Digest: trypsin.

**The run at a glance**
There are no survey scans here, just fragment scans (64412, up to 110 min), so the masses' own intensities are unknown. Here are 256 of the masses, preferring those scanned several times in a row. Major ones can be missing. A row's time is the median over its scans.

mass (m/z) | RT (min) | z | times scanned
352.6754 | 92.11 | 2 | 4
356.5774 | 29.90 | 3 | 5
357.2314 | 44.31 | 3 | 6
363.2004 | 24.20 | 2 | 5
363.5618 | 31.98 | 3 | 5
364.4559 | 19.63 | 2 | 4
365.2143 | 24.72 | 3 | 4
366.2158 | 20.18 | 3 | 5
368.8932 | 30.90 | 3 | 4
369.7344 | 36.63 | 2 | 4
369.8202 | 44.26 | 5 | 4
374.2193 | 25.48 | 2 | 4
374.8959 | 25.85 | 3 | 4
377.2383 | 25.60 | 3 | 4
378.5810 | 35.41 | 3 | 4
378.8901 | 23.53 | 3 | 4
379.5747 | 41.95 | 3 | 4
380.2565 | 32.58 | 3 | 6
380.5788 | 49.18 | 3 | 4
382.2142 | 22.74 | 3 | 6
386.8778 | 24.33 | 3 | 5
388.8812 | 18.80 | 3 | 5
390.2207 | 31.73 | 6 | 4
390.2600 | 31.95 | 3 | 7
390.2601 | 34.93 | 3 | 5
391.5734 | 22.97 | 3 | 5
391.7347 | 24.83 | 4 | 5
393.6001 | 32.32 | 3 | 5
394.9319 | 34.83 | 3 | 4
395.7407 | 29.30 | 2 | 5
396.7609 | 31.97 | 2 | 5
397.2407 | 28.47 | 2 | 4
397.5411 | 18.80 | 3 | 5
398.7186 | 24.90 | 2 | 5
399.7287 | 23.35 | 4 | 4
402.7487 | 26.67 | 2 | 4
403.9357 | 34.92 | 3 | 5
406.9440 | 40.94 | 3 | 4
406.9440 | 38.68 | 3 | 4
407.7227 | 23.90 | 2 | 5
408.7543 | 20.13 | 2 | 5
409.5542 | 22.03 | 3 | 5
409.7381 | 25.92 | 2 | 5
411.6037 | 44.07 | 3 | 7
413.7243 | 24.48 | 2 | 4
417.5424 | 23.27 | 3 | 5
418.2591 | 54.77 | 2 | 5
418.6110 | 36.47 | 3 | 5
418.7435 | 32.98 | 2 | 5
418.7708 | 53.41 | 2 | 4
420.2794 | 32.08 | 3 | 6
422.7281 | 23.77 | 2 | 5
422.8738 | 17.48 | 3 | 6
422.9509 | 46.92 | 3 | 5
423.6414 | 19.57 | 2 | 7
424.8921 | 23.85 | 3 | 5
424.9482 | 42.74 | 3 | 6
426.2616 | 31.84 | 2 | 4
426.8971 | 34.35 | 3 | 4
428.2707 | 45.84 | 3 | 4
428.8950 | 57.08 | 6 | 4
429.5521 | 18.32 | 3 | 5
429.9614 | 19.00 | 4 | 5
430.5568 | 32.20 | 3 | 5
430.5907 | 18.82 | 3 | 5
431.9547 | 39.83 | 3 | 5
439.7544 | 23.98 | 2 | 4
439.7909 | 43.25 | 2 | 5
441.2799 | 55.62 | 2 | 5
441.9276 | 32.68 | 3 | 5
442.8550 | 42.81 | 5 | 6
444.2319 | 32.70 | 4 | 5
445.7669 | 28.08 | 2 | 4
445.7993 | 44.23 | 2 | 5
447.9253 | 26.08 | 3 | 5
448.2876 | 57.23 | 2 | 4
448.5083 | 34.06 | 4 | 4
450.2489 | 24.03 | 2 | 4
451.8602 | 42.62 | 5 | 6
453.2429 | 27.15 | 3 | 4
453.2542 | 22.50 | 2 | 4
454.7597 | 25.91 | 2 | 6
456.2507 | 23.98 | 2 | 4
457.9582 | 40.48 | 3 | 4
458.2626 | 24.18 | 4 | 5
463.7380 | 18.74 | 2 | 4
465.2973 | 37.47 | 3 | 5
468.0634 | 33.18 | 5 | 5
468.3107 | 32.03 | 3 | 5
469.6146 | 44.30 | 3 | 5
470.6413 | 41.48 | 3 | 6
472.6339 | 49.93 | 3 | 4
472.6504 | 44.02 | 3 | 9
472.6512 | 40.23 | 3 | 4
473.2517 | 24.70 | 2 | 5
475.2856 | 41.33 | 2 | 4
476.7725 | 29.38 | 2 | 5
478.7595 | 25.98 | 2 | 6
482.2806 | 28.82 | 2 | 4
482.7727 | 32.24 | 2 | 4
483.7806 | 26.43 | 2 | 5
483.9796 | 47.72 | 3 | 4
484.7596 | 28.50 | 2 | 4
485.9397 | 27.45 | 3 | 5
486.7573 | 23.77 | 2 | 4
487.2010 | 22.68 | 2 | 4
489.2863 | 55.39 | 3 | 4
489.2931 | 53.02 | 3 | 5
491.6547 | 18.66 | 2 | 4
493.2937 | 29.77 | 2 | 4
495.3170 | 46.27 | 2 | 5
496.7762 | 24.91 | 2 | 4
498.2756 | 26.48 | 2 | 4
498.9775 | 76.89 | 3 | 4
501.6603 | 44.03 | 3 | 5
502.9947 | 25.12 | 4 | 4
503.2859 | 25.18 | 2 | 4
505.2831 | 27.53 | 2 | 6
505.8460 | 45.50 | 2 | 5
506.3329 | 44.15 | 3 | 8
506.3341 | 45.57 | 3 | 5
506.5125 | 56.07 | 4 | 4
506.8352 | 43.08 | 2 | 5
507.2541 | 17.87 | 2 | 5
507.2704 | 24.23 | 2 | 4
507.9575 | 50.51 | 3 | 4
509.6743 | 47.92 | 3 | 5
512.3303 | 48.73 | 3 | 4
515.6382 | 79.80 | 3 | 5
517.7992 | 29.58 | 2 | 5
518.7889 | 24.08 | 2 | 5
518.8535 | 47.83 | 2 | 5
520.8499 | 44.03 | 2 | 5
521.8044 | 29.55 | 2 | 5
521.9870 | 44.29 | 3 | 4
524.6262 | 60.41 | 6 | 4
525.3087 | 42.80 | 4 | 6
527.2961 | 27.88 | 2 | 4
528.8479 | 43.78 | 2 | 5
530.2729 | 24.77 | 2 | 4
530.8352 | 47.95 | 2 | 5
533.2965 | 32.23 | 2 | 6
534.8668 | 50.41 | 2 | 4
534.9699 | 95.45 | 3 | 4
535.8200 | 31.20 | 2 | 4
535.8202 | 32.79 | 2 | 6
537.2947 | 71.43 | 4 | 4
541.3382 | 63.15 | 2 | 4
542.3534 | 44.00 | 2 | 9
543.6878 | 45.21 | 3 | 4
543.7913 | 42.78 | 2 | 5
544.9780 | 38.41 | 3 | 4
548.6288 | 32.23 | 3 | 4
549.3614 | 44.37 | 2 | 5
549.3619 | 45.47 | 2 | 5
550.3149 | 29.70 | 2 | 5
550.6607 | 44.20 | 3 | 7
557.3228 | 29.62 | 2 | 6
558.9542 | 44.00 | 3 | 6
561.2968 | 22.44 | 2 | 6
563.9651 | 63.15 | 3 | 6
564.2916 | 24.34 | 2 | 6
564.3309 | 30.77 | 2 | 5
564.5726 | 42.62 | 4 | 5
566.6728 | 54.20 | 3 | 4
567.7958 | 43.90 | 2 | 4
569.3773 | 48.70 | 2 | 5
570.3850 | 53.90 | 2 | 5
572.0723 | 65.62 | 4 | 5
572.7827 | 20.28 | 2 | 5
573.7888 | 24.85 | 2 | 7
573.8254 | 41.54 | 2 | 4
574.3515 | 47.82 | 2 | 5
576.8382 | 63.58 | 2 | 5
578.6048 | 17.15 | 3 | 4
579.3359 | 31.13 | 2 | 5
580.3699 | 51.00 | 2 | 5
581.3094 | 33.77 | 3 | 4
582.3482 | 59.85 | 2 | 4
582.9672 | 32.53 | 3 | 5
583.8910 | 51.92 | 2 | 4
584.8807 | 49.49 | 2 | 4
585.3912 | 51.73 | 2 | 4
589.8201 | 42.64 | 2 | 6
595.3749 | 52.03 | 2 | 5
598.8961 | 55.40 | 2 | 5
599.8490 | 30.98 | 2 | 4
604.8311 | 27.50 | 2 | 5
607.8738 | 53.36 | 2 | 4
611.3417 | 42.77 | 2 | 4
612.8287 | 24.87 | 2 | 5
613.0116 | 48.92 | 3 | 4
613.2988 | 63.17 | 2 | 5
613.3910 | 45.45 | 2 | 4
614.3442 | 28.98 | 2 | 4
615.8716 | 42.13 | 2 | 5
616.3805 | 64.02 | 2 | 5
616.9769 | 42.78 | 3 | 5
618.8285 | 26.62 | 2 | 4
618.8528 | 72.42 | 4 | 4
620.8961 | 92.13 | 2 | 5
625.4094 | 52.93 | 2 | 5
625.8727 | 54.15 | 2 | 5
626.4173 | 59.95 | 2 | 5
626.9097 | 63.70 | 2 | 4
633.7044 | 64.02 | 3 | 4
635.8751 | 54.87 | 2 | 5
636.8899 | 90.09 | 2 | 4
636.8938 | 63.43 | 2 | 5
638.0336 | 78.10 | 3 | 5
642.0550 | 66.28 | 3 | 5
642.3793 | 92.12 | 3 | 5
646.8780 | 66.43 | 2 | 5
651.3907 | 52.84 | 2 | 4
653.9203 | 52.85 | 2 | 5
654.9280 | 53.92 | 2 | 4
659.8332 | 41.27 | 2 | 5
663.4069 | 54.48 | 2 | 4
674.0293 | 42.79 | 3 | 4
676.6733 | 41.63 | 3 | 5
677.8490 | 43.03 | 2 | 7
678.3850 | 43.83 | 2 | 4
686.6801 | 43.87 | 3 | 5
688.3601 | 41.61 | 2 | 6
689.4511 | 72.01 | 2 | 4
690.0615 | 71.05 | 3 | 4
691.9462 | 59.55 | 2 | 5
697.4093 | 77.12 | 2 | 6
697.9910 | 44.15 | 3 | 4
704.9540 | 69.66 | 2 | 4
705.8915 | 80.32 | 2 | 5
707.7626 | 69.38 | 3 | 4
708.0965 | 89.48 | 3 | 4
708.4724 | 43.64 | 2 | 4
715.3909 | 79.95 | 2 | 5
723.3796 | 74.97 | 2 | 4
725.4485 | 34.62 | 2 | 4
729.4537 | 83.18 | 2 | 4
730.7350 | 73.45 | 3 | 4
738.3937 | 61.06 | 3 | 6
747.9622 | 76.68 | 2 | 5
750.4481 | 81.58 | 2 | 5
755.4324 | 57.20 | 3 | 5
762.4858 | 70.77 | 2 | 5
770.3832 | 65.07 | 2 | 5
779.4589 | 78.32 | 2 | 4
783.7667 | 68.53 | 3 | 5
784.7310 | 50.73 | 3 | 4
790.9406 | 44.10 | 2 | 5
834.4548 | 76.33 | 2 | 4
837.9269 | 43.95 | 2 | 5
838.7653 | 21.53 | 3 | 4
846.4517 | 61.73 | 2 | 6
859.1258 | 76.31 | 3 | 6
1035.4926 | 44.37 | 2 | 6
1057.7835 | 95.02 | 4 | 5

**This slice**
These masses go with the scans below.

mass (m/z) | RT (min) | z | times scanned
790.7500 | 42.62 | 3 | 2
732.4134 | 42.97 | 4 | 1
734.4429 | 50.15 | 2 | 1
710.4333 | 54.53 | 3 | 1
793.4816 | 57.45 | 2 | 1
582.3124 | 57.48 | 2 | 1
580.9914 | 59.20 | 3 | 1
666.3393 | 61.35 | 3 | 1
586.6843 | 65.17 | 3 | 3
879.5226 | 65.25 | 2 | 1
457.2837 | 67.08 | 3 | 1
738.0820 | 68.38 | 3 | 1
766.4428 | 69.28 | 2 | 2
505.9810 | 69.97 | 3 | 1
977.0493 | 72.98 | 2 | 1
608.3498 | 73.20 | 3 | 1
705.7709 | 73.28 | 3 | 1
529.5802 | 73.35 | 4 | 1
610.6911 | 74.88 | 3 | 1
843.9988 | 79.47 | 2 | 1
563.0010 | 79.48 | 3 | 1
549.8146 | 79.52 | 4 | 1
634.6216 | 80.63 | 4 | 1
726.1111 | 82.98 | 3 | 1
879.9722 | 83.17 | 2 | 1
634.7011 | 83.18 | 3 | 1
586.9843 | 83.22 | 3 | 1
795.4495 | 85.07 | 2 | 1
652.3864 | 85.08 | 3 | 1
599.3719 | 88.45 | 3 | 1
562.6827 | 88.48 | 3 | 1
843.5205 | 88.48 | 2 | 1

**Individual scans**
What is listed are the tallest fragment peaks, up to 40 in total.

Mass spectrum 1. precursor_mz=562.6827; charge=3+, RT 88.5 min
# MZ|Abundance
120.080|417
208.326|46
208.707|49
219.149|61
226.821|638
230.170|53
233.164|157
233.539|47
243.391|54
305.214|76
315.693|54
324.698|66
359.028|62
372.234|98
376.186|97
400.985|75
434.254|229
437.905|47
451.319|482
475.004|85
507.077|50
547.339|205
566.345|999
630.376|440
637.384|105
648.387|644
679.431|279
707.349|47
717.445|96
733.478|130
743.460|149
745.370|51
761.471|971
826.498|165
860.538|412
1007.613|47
Labelled peaks:
- 451.319: y1
- 566.345: y2
- 679.431: y3
- 826.498: y4
- 434.254: b1
- 547.339: b2
- 648.387: b3
- 761.471: b4
- 860.538: b5
- 1007.613: b6
- 630.376: b3-18
- 743.460: b4-18
- 733.478: a4
- 376.186: int. FLD
- 120.080: immonium F
- 305.214: cleaved tag
Candidate: [TMTpro]-ELTLVFLDK[TMTpro]
Assignment confidence: 0.99
Other contenders: -

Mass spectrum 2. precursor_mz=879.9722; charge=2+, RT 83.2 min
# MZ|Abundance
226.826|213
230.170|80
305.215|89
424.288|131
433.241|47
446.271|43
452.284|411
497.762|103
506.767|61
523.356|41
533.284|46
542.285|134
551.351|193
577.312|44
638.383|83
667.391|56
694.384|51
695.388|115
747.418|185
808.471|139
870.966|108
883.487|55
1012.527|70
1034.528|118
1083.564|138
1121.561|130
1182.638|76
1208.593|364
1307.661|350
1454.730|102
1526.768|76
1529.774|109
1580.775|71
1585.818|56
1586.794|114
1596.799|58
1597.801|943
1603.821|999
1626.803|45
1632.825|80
Labelled peaks:
- 446.271: y4
- 577.312: y5
- 747.418: y7
- 1034.528: y10
- 1121.561: y11
- 1208.593: y12
- 1307.661: y13
- 452.284: b1
- 551.351: b2
- 638.383: b3
- 883.487: b6
- 1012.527: b7
- 1083.564: b8
- 1182.638: b9
- 424.288: a1
- 523.356: a2
- 870.966: p-18^2+
- 305.215: cleaved tag
Candidate: [TMTpro]-FVSSGTEAVMSALR
Assignment confidence: 0.99
Other contenders: -

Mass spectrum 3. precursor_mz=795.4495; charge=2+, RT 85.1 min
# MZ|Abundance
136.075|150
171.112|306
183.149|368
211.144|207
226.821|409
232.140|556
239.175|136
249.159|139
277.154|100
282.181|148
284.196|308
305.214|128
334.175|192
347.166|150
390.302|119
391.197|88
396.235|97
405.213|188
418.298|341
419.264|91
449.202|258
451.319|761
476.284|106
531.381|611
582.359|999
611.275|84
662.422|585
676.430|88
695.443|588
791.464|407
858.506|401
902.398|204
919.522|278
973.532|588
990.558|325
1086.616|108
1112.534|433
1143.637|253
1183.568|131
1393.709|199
Labelled peaks:
- 451.319: y1
- 582.359: y2
- 695.443: y3
- 858.506: y4
- 973.532: y5
- 1086.616: y6
- 1143.637: y7
- 171.112: b2
- 284.196: b3
- 334.175: int. LYG
- 405.213: int. ALYG
- 449.202: int. YGID
- 136.075: immonium Y
- 305.214: cleaved tag
Candidate: VALYGIDYLMK[TMTpro]
Assignment confidence: 0.99
Other contenders: -

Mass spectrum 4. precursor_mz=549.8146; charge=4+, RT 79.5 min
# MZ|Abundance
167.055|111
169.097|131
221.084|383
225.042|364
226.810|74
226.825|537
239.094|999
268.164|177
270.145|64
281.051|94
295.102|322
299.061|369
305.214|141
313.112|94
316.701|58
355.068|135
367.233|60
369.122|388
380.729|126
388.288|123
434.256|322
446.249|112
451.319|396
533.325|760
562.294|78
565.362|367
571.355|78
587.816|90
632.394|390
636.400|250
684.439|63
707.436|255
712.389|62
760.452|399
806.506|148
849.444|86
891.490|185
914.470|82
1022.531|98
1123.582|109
Labelled peaks:
- 451.319: y1
- 565.362: y2
- 636.400: y3
- 707.436: y4
- 806.506: y5
- 434.256: b1
- 533.325: b2
- 632.394: b3
- 760.452: b4
- 891.490: b5
- 1022.531: b6
- 1123.582: b7
- 169.097: int. PA
- 268.164: int. PAV
- 270.145: int. TPA
- 367.233: int. PAVV
- 305.214: cleaved tag
Candidate: [TMTpro]-EVVQMMTPAVVAANK[TMTpro]
Assignment confidence: 0.99
Other contenders: -

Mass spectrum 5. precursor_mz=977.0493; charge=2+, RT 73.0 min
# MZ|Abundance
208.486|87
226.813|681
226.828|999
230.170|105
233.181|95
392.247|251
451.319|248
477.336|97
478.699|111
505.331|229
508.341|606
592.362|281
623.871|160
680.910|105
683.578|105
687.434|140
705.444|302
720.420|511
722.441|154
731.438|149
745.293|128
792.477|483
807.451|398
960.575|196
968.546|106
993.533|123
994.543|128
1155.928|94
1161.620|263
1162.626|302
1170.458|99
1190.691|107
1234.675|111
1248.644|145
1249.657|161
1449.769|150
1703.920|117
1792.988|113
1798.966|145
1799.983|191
Labelled peaks:
- 451.319: y1
- 508.341: y2
- 720.420: y4
- 807.451: y5
- 993.533: y6
- 1161.620: y8
- 1248.644: y9
- 392.247: b1
- 505.331: b2
- 592.362: b3
- 705.444: b4
- 792.477: b5
- 960.575: b7
- 687.434: b4-18
- 477.336: a2
- 994.543: y6 13C
- 1162.626: y8 13C
- 1249.657: y9 13C
Candidate: [TMTpro]-SISISPAWSPDGK[TMTpro]
Assignment confidence: 0.99
Other contenders: -

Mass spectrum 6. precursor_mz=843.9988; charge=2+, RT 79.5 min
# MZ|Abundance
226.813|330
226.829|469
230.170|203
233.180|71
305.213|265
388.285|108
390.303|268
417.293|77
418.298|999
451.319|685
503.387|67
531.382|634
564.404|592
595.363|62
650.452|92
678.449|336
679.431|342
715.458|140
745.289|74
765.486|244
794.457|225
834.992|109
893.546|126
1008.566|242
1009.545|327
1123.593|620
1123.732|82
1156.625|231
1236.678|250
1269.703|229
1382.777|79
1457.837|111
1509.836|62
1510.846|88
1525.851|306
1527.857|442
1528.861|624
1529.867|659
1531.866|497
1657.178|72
Labelled peaks:
- 451.319: y1
- 564.404: y2
- 679.431: y3
- 794.457: y4
- 1009.545: y6
- 1156.625: y7
- 1269.703: y8
- 418.298: b1
- 531.382: b2
- 678.449: b3
- 765.486: b4
- 893.546: b5
- 1008.566: b6
- 1123.593: b7
- 1236.678: b8
- 390.303: a1
- 503.387: a2
- 650.452: a3
- 834.992: p-18^2+
- 305.213: cleaved tag
Candidate: [TMTpro]-LLFSQDDIK[TMTpro]
Assignment confidence: 0.99
Other contenders: -

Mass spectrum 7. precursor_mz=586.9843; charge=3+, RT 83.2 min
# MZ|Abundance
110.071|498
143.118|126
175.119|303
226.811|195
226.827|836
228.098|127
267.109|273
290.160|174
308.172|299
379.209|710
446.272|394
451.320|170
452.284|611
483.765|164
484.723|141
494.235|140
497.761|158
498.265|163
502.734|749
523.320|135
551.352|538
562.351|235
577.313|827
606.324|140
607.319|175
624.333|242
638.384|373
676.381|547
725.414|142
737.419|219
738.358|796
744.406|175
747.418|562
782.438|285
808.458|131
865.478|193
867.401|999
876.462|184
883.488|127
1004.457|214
Same neutral mass as scan 2, at another charge and at about the same time. Recurring here: scan 2's b1, b2, b3, b6, y4, y5 and y7.
Labelled peaks:
- 175.119: y1
- 446.272: y4
- 577.313: y5
- 676.381: y6
- 747.418: y7
- 876.462: y8
- 452.284: b1
- 551.352: b2
- 638.384: b3
- 725.414: b4
- 782.438: b5
- 883.488: b6
- 865.478: b6-18
Candidate: [TMTpro]-FVSSGTEAVMSALR
Assignment confidence: 0.99
Other contenders: -

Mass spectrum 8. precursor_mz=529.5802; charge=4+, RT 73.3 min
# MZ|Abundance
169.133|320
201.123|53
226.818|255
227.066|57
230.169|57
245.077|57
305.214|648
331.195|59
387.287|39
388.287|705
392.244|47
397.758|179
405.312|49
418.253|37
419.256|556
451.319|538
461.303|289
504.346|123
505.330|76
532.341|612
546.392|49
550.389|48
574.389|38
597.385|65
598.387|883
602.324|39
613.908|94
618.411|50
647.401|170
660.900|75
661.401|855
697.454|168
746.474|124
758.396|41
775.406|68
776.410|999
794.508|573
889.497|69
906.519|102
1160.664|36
Labelled peaks:
- 451.319: y1
- 598.387: y2
- 697.454: y3
- 794.508: y4
- 397.758: y4^2+
- 613.908: y5^2+
- 419.256: b1
- 532.341: b2
- 776.410: b4
- 889.497: b5
- 661.401: b6^2+
- 758.396: b4-18
- 504.346: a2
- 227.066: int. ED-18
- 245.077: int. ED
- 546.392: int. IK[TMTpro]
- 305.214: cleaved tag
Candidate: [TMTpro]-NIEDIK[TMTpro]PVFK[TMTpro]
Assignment confidence: 0.99
Other contenders: -

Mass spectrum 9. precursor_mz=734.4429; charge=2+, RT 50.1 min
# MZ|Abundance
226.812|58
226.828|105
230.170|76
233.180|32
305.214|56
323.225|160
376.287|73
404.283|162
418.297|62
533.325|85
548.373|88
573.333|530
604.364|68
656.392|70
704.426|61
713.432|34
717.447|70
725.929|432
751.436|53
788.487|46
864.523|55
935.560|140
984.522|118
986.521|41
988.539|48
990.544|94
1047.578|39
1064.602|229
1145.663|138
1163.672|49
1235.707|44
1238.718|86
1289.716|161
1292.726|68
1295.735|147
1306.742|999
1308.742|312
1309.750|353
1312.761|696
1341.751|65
Labelled peaks:
- 751.436: y3
- 864.523: y4
- 935.560: y5
- 418.297: b1
- 533.325: b2
- 604.364: b3
- 717.447: b4
- 725.929: p-17^2+
- 305.214: cleaved tag
Candidate: [TMTpro]-LDALNWK[TMTpro]
Assignment confidence: 0.55
Other contenders: -

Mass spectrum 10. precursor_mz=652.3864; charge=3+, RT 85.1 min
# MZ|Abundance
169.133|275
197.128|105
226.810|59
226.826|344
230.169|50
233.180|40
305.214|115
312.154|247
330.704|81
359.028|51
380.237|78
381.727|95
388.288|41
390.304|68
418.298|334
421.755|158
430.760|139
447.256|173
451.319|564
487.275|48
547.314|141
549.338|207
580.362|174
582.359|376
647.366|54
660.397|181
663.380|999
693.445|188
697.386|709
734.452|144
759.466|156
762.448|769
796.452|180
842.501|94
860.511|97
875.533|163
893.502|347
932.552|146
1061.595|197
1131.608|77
Labelled peaks:
- 451.319: y1
- 580.362: y2
- 693.445: y3
- 547.314: b2
- 660.397: b3
- 759.466: b4
- 860.511: b5
- 842.501: b5-18
- 1131.608: b8-18
- 305.214: cleaved tag
Candidate: [TMTpro]-NQLVTMASIIEK[TMTpro]
Assignment confidence: 0.99
Other contenders: -
Apparently also in the isolation window: [TMTpro]-IMNVLGEPVDMK[TMTpro] (3+, m/z 652.04): b2 549.338, y2 582.359, b3 663.380, y3 697.386, b4 762.448, y4 796.452, b5 875.533, y5 893.502, b6 932.552, b7 1061.595

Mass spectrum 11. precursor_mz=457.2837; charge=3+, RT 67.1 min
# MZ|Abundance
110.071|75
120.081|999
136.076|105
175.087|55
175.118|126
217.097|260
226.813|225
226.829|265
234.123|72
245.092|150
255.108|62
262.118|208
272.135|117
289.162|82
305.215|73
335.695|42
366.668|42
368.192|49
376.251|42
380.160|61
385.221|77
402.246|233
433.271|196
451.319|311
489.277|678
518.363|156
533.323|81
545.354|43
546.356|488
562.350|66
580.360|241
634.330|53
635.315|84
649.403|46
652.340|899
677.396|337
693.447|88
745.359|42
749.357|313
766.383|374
Labelled peaks:
- 451.319: y1
- 580.360: y2
- 693.447: y3
- 376.251: b1
- 433.271: b2
- 546.356: b3
- 677.396: b4
- 562.350: y2-18
- 518.363: a3
- 649.403: a4
- 305.215: cleaved tag
Candidate: [TMTpro]-AGLMLEK[TMTpro]
Assignment confidence: 0.99
Other contenders: -

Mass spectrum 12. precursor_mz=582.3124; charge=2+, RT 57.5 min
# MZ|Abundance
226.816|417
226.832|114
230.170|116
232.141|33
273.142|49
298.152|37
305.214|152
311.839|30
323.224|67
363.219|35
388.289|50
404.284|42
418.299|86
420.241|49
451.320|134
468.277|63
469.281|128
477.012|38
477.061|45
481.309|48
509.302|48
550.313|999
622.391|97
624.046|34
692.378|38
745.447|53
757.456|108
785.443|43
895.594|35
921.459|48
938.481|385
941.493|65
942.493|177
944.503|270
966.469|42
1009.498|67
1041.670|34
Labelled peaks:
- 232.141: y2
- 509.302: b2
- 622.391: b3
- 785.443: b4
- 481.309: a2
- 757.456: a4
- 550.313: p-64^2+
- 305.214: cleaved tag
Candidate: [TMTpro]-GFLYM[Oxidation]GR
Assignment confidence: 0.90
Other contenders: -

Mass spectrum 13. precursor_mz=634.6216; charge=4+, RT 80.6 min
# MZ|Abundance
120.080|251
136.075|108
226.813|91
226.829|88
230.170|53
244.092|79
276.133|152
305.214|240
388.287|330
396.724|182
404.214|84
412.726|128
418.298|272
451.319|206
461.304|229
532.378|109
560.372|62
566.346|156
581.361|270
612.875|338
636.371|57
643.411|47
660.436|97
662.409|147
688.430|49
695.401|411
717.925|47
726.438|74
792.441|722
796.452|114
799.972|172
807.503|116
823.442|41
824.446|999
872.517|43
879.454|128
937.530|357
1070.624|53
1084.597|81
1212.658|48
Labelled peaks:
- 451.319: y1
- 566.346: y2
- 792.441: y4
- 396.724: y4^2+
- 612.875: y5^2+
- 662.409: y6^2+
- 726.438: y7^2+
- 799.972: y8^2+
- 418.298: b1
- 581.361: b2
- 695.401: b3
- 824.446: b4
- 937.530: b5
- 1084.597: b6
- 1212.658: b7
- 872.517: b9^2+
- 717.925: y7-17^2+
- 796.452: a4
- 244.092: int. NE
- 276.133: int. FQ
- 532.378: int. VK[TMTpro]
- 660.436: int. QVK[TMTpro]
- 807.503: int. FQVK[TMTpro]
- 120.080: immonium F
- 136.075: immonium Y
- 305.214: cleaved tag
Candidate: [TMTpro]-LYNEIFQVK[TMTpro]PEDK[TMTpro]
Assignment confidence: 0.99
Other contenders: -

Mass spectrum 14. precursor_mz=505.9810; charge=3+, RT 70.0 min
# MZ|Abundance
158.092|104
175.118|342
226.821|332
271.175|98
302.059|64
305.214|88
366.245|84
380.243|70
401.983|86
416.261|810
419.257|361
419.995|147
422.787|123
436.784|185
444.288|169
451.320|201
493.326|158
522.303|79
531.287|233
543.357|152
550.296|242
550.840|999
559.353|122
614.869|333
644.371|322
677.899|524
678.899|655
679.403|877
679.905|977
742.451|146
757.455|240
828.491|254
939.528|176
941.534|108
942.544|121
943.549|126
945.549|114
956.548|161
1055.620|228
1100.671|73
Labelled peaks:
- 175.118: y1
- 416.261: y3
- 531.287: y4
- 644.371: y5
- 757.455: y6
- 828.491: y7
- 956.548: y8
- 1055.620: y9
- 380.243: b4^2+
- 436.784: b5^2+
- 493.326: b6^2+
- 1100.671: b7
- 550.840: b7^2+
- 614.869: b8^2+
- 158.092: y1-17
- 271.175: y2-17
- 939.528: y8-17
- 543.357: b2-17
- 742.451: b4-17
- 305.214: cleaved tag
Candidate: [TMTpro]-RVQALLDQLR
Assignment confidence: 0.99
Other contenders: -

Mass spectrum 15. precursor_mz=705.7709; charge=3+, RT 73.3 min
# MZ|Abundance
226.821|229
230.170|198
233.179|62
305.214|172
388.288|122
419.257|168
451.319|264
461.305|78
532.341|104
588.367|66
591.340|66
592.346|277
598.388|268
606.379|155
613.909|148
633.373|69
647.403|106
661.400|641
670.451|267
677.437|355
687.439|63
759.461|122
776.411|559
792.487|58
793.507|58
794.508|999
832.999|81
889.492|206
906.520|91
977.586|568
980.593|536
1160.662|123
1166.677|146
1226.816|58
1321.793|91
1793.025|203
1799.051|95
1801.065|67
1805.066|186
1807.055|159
The same neutral mass as scan 8, at another charge and at about the same time. Recurring here: that scan's b2, b4, b5, b6^2+, y1, y2, y4 and y5^2+.
Labelled peaks:
- 451.319: y1
- 598.388: y2
- 794.508: y4
- 1226.816: y5
- 613.909: y5^2+
- 670.451: y6^2+
- 792.487: y8^2+
- 419.257: b1
- 532.341: b2
- 776.411: b4
- 889.492: b5
- 1321.793: b6
- 661.400: b6^2+
- 759.461: b8^2+
- 832.999: b9^2+
- 305.214: cleaved tag
Candidate: [TMTpro]-NIEDIK[TMTpro]PVFK[TMTpro]
Assignment confidence: 0.99
Other contenders: -

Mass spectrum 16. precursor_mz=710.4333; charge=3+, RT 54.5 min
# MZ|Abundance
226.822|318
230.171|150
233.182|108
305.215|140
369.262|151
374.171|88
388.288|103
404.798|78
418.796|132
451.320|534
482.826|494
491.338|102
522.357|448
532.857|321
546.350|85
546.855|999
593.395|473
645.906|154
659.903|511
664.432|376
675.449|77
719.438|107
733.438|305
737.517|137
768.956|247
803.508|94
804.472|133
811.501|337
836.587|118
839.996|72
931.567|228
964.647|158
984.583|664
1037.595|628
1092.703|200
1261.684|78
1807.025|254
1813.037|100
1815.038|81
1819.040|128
Labelled peaks:
- 451.320: y1
- 522.357: y2
- 593.395: y3
- 664.432: y4
- 811.501: y5
- 1037.595: y7
- 737.517: b1
- 369.262: b1^2+
- 836.587: b2
- 418.796: b2^2+
- 964.647: b3
- 482.826: b3^2+
- 1092.703: b4
- 546.855: b4^2+
- 659.903: b6^2+
- 733.438: b7^2+
- 768.956: b8^2+
- 804.472: b9^2+
- 839.996: b10^2+
- 374.171: int. PEF
- 305.215: cleaved tag
Candidate: [TMTpro]-K[TMTpro]VQQPEFAAAK[TMTpro]
Assignment confidence: 0.99
Other contenders: -

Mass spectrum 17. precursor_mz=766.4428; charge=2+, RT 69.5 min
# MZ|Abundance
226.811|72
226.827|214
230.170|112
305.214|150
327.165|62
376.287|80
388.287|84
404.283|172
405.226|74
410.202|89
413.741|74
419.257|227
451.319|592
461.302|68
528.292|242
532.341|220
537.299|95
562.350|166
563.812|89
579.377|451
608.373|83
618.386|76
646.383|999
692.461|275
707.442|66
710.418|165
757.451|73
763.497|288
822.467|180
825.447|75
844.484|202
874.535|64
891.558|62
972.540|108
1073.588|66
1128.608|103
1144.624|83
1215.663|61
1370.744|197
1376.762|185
Labelled peaks:
- 451.319: y1
- 579.377: y2
- 710.418: y3
- 825.447: y4
- 1128.608: y7
- 404.283: b1
- 461.302: b2
- 608.373: b3
- 707.442: b4
- 822.467: b5
- 562.350: y2-17
- 376.287: a1
- 305.214: cleaved tag
Candidate: [TMTpro]-VGFVDMQK[TMTpro]
Assignment confidence: 0.99
Other contenders: -

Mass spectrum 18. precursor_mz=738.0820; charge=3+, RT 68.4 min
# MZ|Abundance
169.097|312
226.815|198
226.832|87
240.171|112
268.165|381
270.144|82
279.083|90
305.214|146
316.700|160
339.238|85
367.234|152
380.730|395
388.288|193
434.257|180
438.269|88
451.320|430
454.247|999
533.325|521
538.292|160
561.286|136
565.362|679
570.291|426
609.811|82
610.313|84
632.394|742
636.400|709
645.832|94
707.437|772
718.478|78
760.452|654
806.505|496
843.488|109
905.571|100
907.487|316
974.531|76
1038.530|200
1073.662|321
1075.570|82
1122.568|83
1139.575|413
Compared with scan 4, the neutral mass is about 15.99 Da heavier. Recurring here: that scan's b2, b3, b4, y1, y2, y3, y4 and y5. Moved by the same mass: scan 4's b5 to 907.487, b6 to 1038.530, b7 to 1139.575.
Labelled peaks:
- 451.320: y1
- 565.362: y2
- 636.400: y3
- 707.437: y4
- 806.505: y5
- 905.571: y6
- 1073.662: y8
- 434.257: b1
- 533.325: b2
- 632.394: b3
- 760.452: b4
- 907.487: b5
- 1038.530: b6
- 1139.575: b7
- 843.488: b5-64
- 974.531: b6-64
- 1075.570: b7-64
- 169.097: int. PA
- 268.165: int. PAV
- 270.144: int. TPA
- 279.083: int. M[Oxidation]M
- 367.234: int. PAVV
- 438.269: int. PAVVA
- 305.214: cleaved tag
Candidate: [TMTpro]-EVVQM[Oxidation]MTPAVVAANK[TMTpro]
Assignment confidence: 0.99
Other contenders: -

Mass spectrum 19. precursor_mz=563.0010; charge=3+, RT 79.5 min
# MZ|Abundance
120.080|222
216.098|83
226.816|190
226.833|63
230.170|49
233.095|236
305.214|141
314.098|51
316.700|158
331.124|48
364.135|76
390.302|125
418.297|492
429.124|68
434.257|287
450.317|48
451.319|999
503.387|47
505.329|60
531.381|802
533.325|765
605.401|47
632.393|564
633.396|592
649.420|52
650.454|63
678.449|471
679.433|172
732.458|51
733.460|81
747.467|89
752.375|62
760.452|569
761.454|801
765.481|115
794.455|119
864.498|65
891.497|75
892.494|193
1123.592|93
The same neutral mass as scan 6, at another charge and at about the same time. Recurring here: that scan's b1, b2, b3, b4, b7, y1, y3 and y4.
Labelled peaks:
- 451.319: y1
- 679.433: y3
- 794.455: y4
- 418.297: b1
- 531.381: b2
- 678.449: b3
- 765.481: b4
- 1123.592: b7
- 747.467: b4-18
- 390.302: a1
- 503.387: a2
- 650.454: a3
- 216.098: int. SQ
- 331.124: int. SQD
- 120.080: immonium F
- 305.214: cleaved tag
Candidate: [TMTpro]-LLFSQDDIK[TMTpro]
Assignment confidence: 0.99
Other contenders: -

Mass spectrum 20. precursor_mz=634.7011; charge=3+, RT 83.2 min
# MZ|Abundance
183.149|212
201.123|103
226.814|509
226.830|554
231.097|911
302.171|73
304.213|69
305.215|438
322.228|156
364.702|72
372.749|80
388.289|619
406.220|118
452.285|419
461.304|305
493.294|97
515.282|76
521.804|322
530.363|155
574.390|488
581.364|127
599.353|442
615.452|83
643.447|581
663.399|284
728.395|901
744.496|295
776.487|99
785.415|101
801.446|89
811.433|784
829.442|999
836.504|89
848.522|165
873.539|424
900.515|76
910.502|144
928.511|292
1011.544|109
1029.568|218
Labelled peaks:
- 231.097: y2
- 663.399: y3
- 776.487: y4
- 873.539: y5
- 452.285: b1
- 599.353: b2
- 728.395: b3
- 829.442: b4
- 928.511: b5
- 1029.568: b6
- 836.504: b9^2+
- 811.433: b4-18
- 910.502: b5-18
- 1011.544: b6-18
- 801.446: a4
- 900.515: a5
- 201.123: int. TV
- 302.171: int. TVT
- 530.363: int. K[TMTpro]P
- 643.447: int. PIK[TMTpro]
- 744.496: int. TPIK[TMTpro]
- 305.215: cleaved tag
Candidate: [TMTpro]-FFETVTPIK[TMTpro]PD
Assignment confidence: 0.99
Other contenders: -

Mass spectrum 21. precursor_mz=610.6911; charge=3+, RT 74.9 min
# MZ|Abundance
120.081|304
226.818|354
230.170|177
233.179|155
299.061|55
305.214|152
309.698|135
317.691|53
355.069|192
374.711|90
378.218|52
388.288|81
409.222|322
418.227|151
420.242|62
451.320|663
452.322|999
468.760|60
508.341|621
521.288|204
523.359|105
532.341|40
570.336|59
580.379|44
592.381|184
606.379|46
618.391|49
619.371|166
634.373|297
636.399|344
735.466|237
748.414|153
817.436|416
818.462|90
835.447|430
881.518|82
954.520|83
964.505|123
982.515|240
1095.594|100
Labelled peaks:
- 451.320: y1
- 508.341: y2
- 636.399: y3
- 735.466: y4
- 420.242: b1
- 521.288: b2
- 634.373: b3
- 748.414: b4
- 835.447: b5
- 982.515: b6
- 1095.594: b7
- 618.391: y3-18
- 619.371: y3-17
- 817.436: b5-18
- 964.505: b6-18
- 606.379: a3
- 954.520: a6
- 120.081: immonium F
- 305.214: cleaved tag
Candidate: [TMTpro]-DTINSFLVQGK[TMTpro]
Assignment confidence: 0.99
Other contenders: -

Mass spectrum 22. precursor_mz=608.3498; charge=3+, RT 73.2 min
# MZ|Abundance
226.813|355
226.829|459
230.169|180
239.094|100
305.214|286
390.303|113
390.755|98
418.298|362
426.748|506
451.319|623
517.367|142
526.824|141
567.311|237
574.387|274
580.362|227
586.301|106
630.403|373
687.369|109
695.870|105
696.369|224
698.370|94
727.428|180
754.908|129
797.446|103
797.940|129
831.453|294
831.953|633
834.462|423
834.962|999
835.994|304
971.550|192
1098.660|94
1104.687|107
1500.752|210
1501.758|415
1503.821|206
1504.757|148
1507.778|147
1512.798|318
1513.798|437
Labelled peaks:
- 451.319: y1
- 580.362: y2
- 727.428: y3
- 971.550: y5
- 418.298: b1
- 426.748: b4^2+
- 390.303: a1
- 305.214: cleaved tag
Candidate: [TMTpro]-LYRDPFFEK[TMTpro]
Assignment confidence: 0.85
Other contenders: -

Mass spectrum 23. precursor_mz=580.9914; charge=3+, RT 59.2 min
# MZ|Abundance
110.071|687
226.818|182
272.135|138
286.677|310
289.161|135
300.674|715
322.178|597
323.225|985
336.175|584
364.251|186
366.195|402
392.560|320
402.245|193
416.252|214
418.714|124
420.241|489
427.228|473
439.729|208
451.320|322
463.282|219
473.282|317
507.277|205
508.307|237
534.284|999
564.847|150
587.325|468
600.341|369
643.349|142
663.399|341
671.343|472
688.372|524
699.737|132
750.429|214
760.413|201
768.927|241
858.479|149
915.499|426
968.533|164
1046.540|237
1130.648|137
Labelled peaks:
- 451.320: y1
- 663.399: y3
- 750.429: y4
- 463.282: b2
- 600.341: b3
- 300.674: b3^2+
- 366.195: b4^2+
- 439.729: b5^2+
- 110.071: immonium H
Candidate: [TMTpro]-ASHMFLSPDK[TMTpro]
Assignment confidence: 0.99
Other contenders: -

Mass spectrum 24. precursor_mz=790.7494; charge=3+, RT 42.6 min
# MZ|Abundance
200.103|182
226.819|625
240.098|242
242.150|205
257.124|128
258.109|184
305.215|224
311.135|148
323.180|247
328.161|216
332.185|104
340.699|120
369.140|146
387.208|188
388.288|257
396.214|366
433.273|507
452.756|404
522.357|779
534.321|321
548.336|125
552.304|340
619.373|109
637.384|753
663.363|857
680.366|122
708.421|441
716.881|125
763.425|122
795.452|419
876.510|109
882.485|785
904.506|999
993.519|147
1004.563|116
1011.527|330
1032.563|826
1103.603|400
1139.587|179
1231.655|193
Labelled peaks:
- 522.357: y2
- 637.384: y3
- 708.421: y4
- 795.452: y5
- 882.485: y6
- 1011.527: y7
- 1139.587: y8
- 433.273: b1
- 534.321: b2
- 663.363: b3
- 904.506: b5
- 1032.563: b6
- 1103.603: b7
- 1231.655: b8
- 619.373: y3-18
- 993.519: y7-18
- 876.510: a5
- 1004.563: a6
- 200.103: int. QA
- 240.098: int. EQ-18
- 242.150: int. QL
- 257.124: int. QQ
- 258.109: int. EQ
- 328.161: int. QAQ
- 548.336: int. DK[TMTpro]
- 305.215: cleaved tag
Candidate: [TMTpro]-QTEQLQAQQESSADK[TMTpro]A
Assignment confidence: 0.99
Other contenders: -

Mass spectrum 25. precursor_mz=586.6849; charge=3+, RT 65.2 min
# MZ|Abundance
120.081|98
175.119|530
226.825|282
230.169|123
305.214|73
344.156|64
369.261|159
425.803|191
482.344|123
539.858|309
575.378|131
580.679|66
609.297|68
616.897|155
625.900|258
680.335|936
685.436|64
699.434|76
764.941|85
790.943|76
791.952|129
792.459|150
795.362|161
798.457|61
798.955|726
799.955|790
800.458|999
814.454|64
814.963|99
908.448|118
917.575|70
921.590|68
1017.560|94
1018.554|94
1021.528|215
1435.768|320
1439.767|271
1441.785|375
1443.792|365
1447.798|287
Labelled peaks:
- 175.119: y1
- 609.297: y5
- 680.335: y6
- 795.362: y7
- 908.448: y8
- 1021.528: y9
- 369.261: b1^2+
- 425.803: b2^2+
- 482.344: b3^2+
- 539.858: b4^2+
- 575.378: b5^2+
- 625.900: b6^2+
- 699.434: b7^2+
- 792.459: b9^2+
- 344.156: y3-17
- 616.897: b6-18^2+
- 580.679: p-18^3+
- 120.081: immonium F
- 305.214: cleaved tag
Candidate: [TMTpro]-K[TMTpro]LIDATFADR
Assignment confidence: 0.99
Other contenders: -

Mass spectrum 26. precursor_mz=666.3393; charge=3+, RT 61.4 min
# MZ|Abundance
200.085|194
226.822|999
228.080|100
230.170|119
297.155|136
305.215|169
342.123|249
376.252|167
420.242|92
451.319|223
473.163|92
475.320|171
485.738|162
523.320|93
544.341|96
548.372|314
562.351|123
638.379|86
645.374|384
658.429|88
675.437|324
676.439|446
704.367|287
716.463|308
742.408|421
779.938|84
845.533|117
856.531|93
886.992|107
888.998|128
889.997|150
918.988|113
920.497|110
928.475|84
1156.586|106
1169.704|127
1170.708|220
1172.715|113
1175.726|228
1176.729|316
Labelled peaks:
- 742.408: y6
- 928.475: y8
- 1156.586: y10
- 420.242: b1
- 704.367: b3
- 485.738: b5^2+
- 305.215: cleaved tag
Candidate: [TMTpro]-DFHHEVADPLDEIR
Assignment confidence: 0.90
Other contenders: -

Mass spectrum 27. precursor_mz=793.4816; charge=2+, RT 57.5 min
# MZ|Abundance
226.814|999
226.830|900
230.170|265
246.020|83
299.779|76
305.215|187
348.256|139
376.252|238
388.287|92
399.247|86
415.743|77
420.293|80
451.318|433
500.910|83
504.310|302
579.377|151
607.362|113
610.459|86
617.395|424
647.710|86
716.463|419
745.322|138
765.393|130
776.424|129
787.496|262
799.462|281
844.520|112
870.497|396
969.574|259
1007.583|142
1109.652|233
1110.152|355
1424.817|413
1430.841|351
Labelled peaks:
- 451.318: y1
- 579.377: y2
- 799.462: y4
- 870.497: y5
- 969.574: y6
- 376.252: b1
- 504.310: b2
- 617.395: b3
- 716.463: b4
- 787.496: b5
- 844.520: b6
- 1007.583: b7
- 348.256: a1
- 305.215: cleaved tag
Candidate: [TMTpro]-AQLVAGYQK[TMTpro]
Assignment confidence: 0.99
Other contenders: -

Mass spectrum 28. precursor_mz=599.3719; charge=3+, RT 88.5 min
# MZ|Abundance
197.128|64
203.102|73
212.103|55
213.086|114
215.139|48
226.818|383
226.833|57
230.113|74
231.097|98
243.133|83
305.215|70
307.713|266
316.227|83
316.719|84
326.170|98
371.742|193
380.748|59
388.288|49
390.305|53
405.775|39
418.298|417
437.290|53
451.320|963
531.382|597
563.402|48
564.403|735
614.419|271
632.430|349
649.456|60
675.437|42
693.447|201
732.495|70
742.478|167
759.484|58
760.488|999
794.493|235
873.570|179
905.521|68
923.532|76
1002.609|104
Labelled peaks:
- 451.320: y1
- 564.403: y2
- 693.447: y3
- 794.493: y4
- 923.532: y5
- 418.298: b1
- 531.382: b2
- 632.430: b3
- 760.488: b4
- 873.570: b5
- 1002.609: b6
- 675.437: y3-18
- 905.521: y5-18
- 614.419: b3-18
- 742.478: b4-18
- 390.305: a1
- 732.495: a4
- 197.128: int. LT-18
- 203.102: int. ET-28
- 212.103: int. TQ-18
- 213.086: int. ET-18
- 215.139: int. LT
- 230.113: int. TQ
- 231.097: int. ET
- 243.133: int. LE
- 305.215: cleaved tag
Candidate: [TMTpro]-LLTQLETELK[TMTpro]
Assignment confidence: 0.99
Other contenders: -

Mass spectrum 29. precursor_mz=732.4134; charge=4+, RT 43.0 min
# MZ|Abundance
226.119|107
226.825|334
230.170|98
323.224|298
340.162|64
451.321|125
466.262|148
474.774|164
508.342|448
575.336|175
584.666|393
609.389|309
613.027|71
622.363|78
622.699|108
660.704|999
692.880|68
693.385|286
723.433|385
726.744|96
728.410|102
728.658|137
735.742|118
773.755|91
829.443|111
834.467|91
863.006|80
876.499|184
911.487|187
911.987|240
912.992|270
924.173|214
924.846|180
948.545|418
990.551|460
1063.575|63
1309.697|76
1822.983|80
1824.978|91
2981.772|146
Labelled peaks: -
Candidate: unknown

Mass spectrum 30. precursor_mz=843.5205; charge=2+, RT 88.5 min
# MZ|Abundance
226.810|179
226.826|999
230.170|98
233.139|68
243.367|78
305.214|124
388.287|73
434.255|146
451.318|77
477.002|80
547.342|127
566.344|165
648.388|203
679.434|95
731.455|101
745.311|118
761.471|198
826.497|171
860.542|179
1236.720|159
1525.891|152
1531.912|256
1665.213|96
The same neutral mass as scan 1, in a different charge state and at about the same time. Recurring here: that scan's b2, b3, b4, b5, y1, y2, y3 and y4.
Labelled peaks:
- 451.318: y1
- 566.344: y2
- 679.434: y3
- 826.497: y4
- 434.255: b1
- 547.342: b2
- 648.388: b3
- 761.471: b4
- 860.542: b5
- 305.214: cleaved tag
Candidate: [TMTpro]-ELTLVFLDK[TMTpro]
Assignment confidence: 0.99
Other contenders: -

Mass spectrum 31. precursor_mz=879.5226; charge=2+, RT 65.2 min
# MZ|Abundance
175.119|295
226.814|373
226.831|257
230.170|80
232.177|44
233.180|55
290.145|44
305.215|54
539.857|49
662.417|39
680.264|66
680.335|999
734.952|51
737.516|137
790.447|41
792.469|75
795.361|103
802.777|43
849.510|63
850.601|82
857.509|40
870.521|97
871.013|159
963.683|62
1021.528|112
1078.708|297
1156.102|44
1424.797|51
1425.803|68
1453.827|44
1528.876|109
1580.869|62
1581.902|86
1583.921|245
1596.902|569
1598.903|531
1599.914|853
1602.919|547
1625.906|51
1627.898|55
Same neutral mass as scan 25, at another charge and at about the same time. The peaks in common include scan 25's b9^2+, y1, y6, y7 and y9.
Labelled peaks:
- 175.119: y1
- 290.145: y2
- 680.335: y6
- 795.361: y7
- 1021.528: y9
- 737.516: b1
- 850.601: b2
- 963.683: b3
- 1078.708: b4
- 734.952: b8^2+
- 1583.921: b9
- 792.469: b9^2+
- 870.521: p-18^2+
- 871.013: p-17^2+
- 305.215: cleaved tag
Candidate: [TMTpro]-K[TMTpro]LIDATFADR
Assignment confidence: 0.99
Other contenders: -

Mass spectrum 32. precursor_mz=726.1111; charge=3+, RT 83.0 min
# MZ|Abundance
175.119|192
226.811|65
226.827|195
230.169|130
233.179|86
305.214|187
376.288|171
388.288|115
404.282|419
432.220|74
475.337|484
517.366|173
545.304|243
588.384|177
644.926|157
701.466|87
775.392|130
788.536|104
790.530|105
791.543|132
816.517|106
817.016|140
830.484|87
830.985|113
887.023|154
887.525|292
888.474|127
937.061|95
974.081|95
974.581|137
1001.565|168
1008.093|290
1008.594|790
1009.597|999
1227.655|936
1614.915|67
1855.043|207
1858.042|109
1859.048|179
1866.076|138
Labelled peaks:
- 175.119: y1
- 432.220: y4
- 545.304: y5
- 775.392: y7
- 888.474: y8
- 1001.565: y9
- 1227.655: y11
- 830.484: y12^2+
- 887.023: y13^2+
- 404.282: b1
- 517.366: b2
- 475.337: b3^2+
- 588.384: b5^2+
- 644.926: b6^2+
- 701.466: b7^2+
- 816.517: b9^2+
- 376.288: a1
- 305.214: cleaved tag
- 817.016: b9^2+ 13C
- 830.985: y12^2+ 13C
- 887.525: y13^2+ 13C
Candidate: [TMTpro]-VLK[TMTpro]PELLTEIAGER
Assignment confidence: 0.99
Other contenders: -

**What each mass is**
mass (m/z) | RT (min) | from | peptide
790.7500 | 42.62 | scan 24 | [TMTpro]-QTEQLQAQQESSADK[TMTpro]A
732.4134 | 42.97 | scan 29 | unknown
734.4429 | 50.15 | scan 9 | [TMTpro]-LDALNWK[TMTpro] (uncertain)
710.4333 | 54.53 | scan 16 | [TMTpro]-K[TMTpro]VQQPEFAAAK[TMTpro]
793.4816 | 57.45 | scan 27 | [TMTpro]-AQLVAGYQK[TMTpro]
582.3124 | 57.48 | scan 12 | [TMTpro]-GFLYM[Oxidation]GR
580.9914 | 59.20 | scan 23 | [TMTpro]-ASHMFLSPDK[TMTpro]
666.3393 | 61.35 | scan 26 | [TMTpro]-DFHHEVADPLDEIR
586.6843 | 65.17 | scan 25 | [TMTpro]-K[TMTpro]LIDATFADR
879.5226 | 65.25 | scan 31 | [TMTpro]-K[TMTpro]LIDATFADR
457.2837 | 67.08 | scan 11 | [TMTpro]-AGLMLEK[TMTpro]
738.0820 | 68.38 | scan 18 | [TMTpro]-EVVQM[Oxidation]MTPAVVAANK[TMTpro]
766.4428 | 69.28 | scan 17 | [TMTpro]-VGFVDMQK[TMTpro]
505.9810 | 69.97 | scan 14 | [TMTpro]-RVQALLDQLR
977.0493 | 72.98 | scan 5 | [TMTpro]-SISISPAWSPDGK[TMTpro]
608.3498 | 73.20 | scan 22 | [TMTpro]-LYRDPFFEK[TMTpro]
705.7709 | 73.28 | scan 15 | [TMTpro]-NIEDIK[TMTpro]PVFK[TMTpro]
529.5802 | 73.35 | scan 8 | [TMTpro]-NIEDIK[TMTpro]PVFK[TMTpro]
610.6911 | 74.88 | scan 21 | [TMTpro]-DTINSFLVQGK[TMTpro]
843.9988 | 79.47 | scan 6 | [TMTpro]-LLFSQDDIK[TMTpro]
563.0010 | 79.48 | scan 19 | [TMTpro]-LLFSQDDIK[TMTpro]
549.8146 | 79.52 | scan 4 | [TMTpro]-EVVQMMTPAVVAANK[TMTpro]
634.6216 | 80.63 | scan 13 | [TMTpro]-LYNEIFQVK[TMTpro]PEDK[TMTpro]
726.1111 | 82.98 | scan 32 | [TMTpro]-VLK[TMTpro]PELLTEIAGER
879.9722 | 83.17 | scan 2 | [TMTpro]-FVSSGTEAVMSALR
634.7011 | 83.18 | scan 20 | [TMTpro]-FFETVTPIK[TMTpro]PD
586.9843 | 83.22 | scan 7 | [TMTpro]-FVSSGTEAVMSALR
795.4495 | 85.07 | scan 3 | VALYGIDYLMK[TMTpro]
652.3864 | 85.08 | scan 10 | [TMTpro]-NQLVTMASIIEK[TMTpro]
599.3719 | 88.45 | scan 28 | [TMTpro]-LLTQLETELK[TMTpro]
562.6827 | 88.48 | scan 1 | [TMTpro]-ELTLVFLDK[TMTpro]
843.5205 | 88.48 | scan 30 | [TMTpro]-ELTLVFLDK[TMTpro]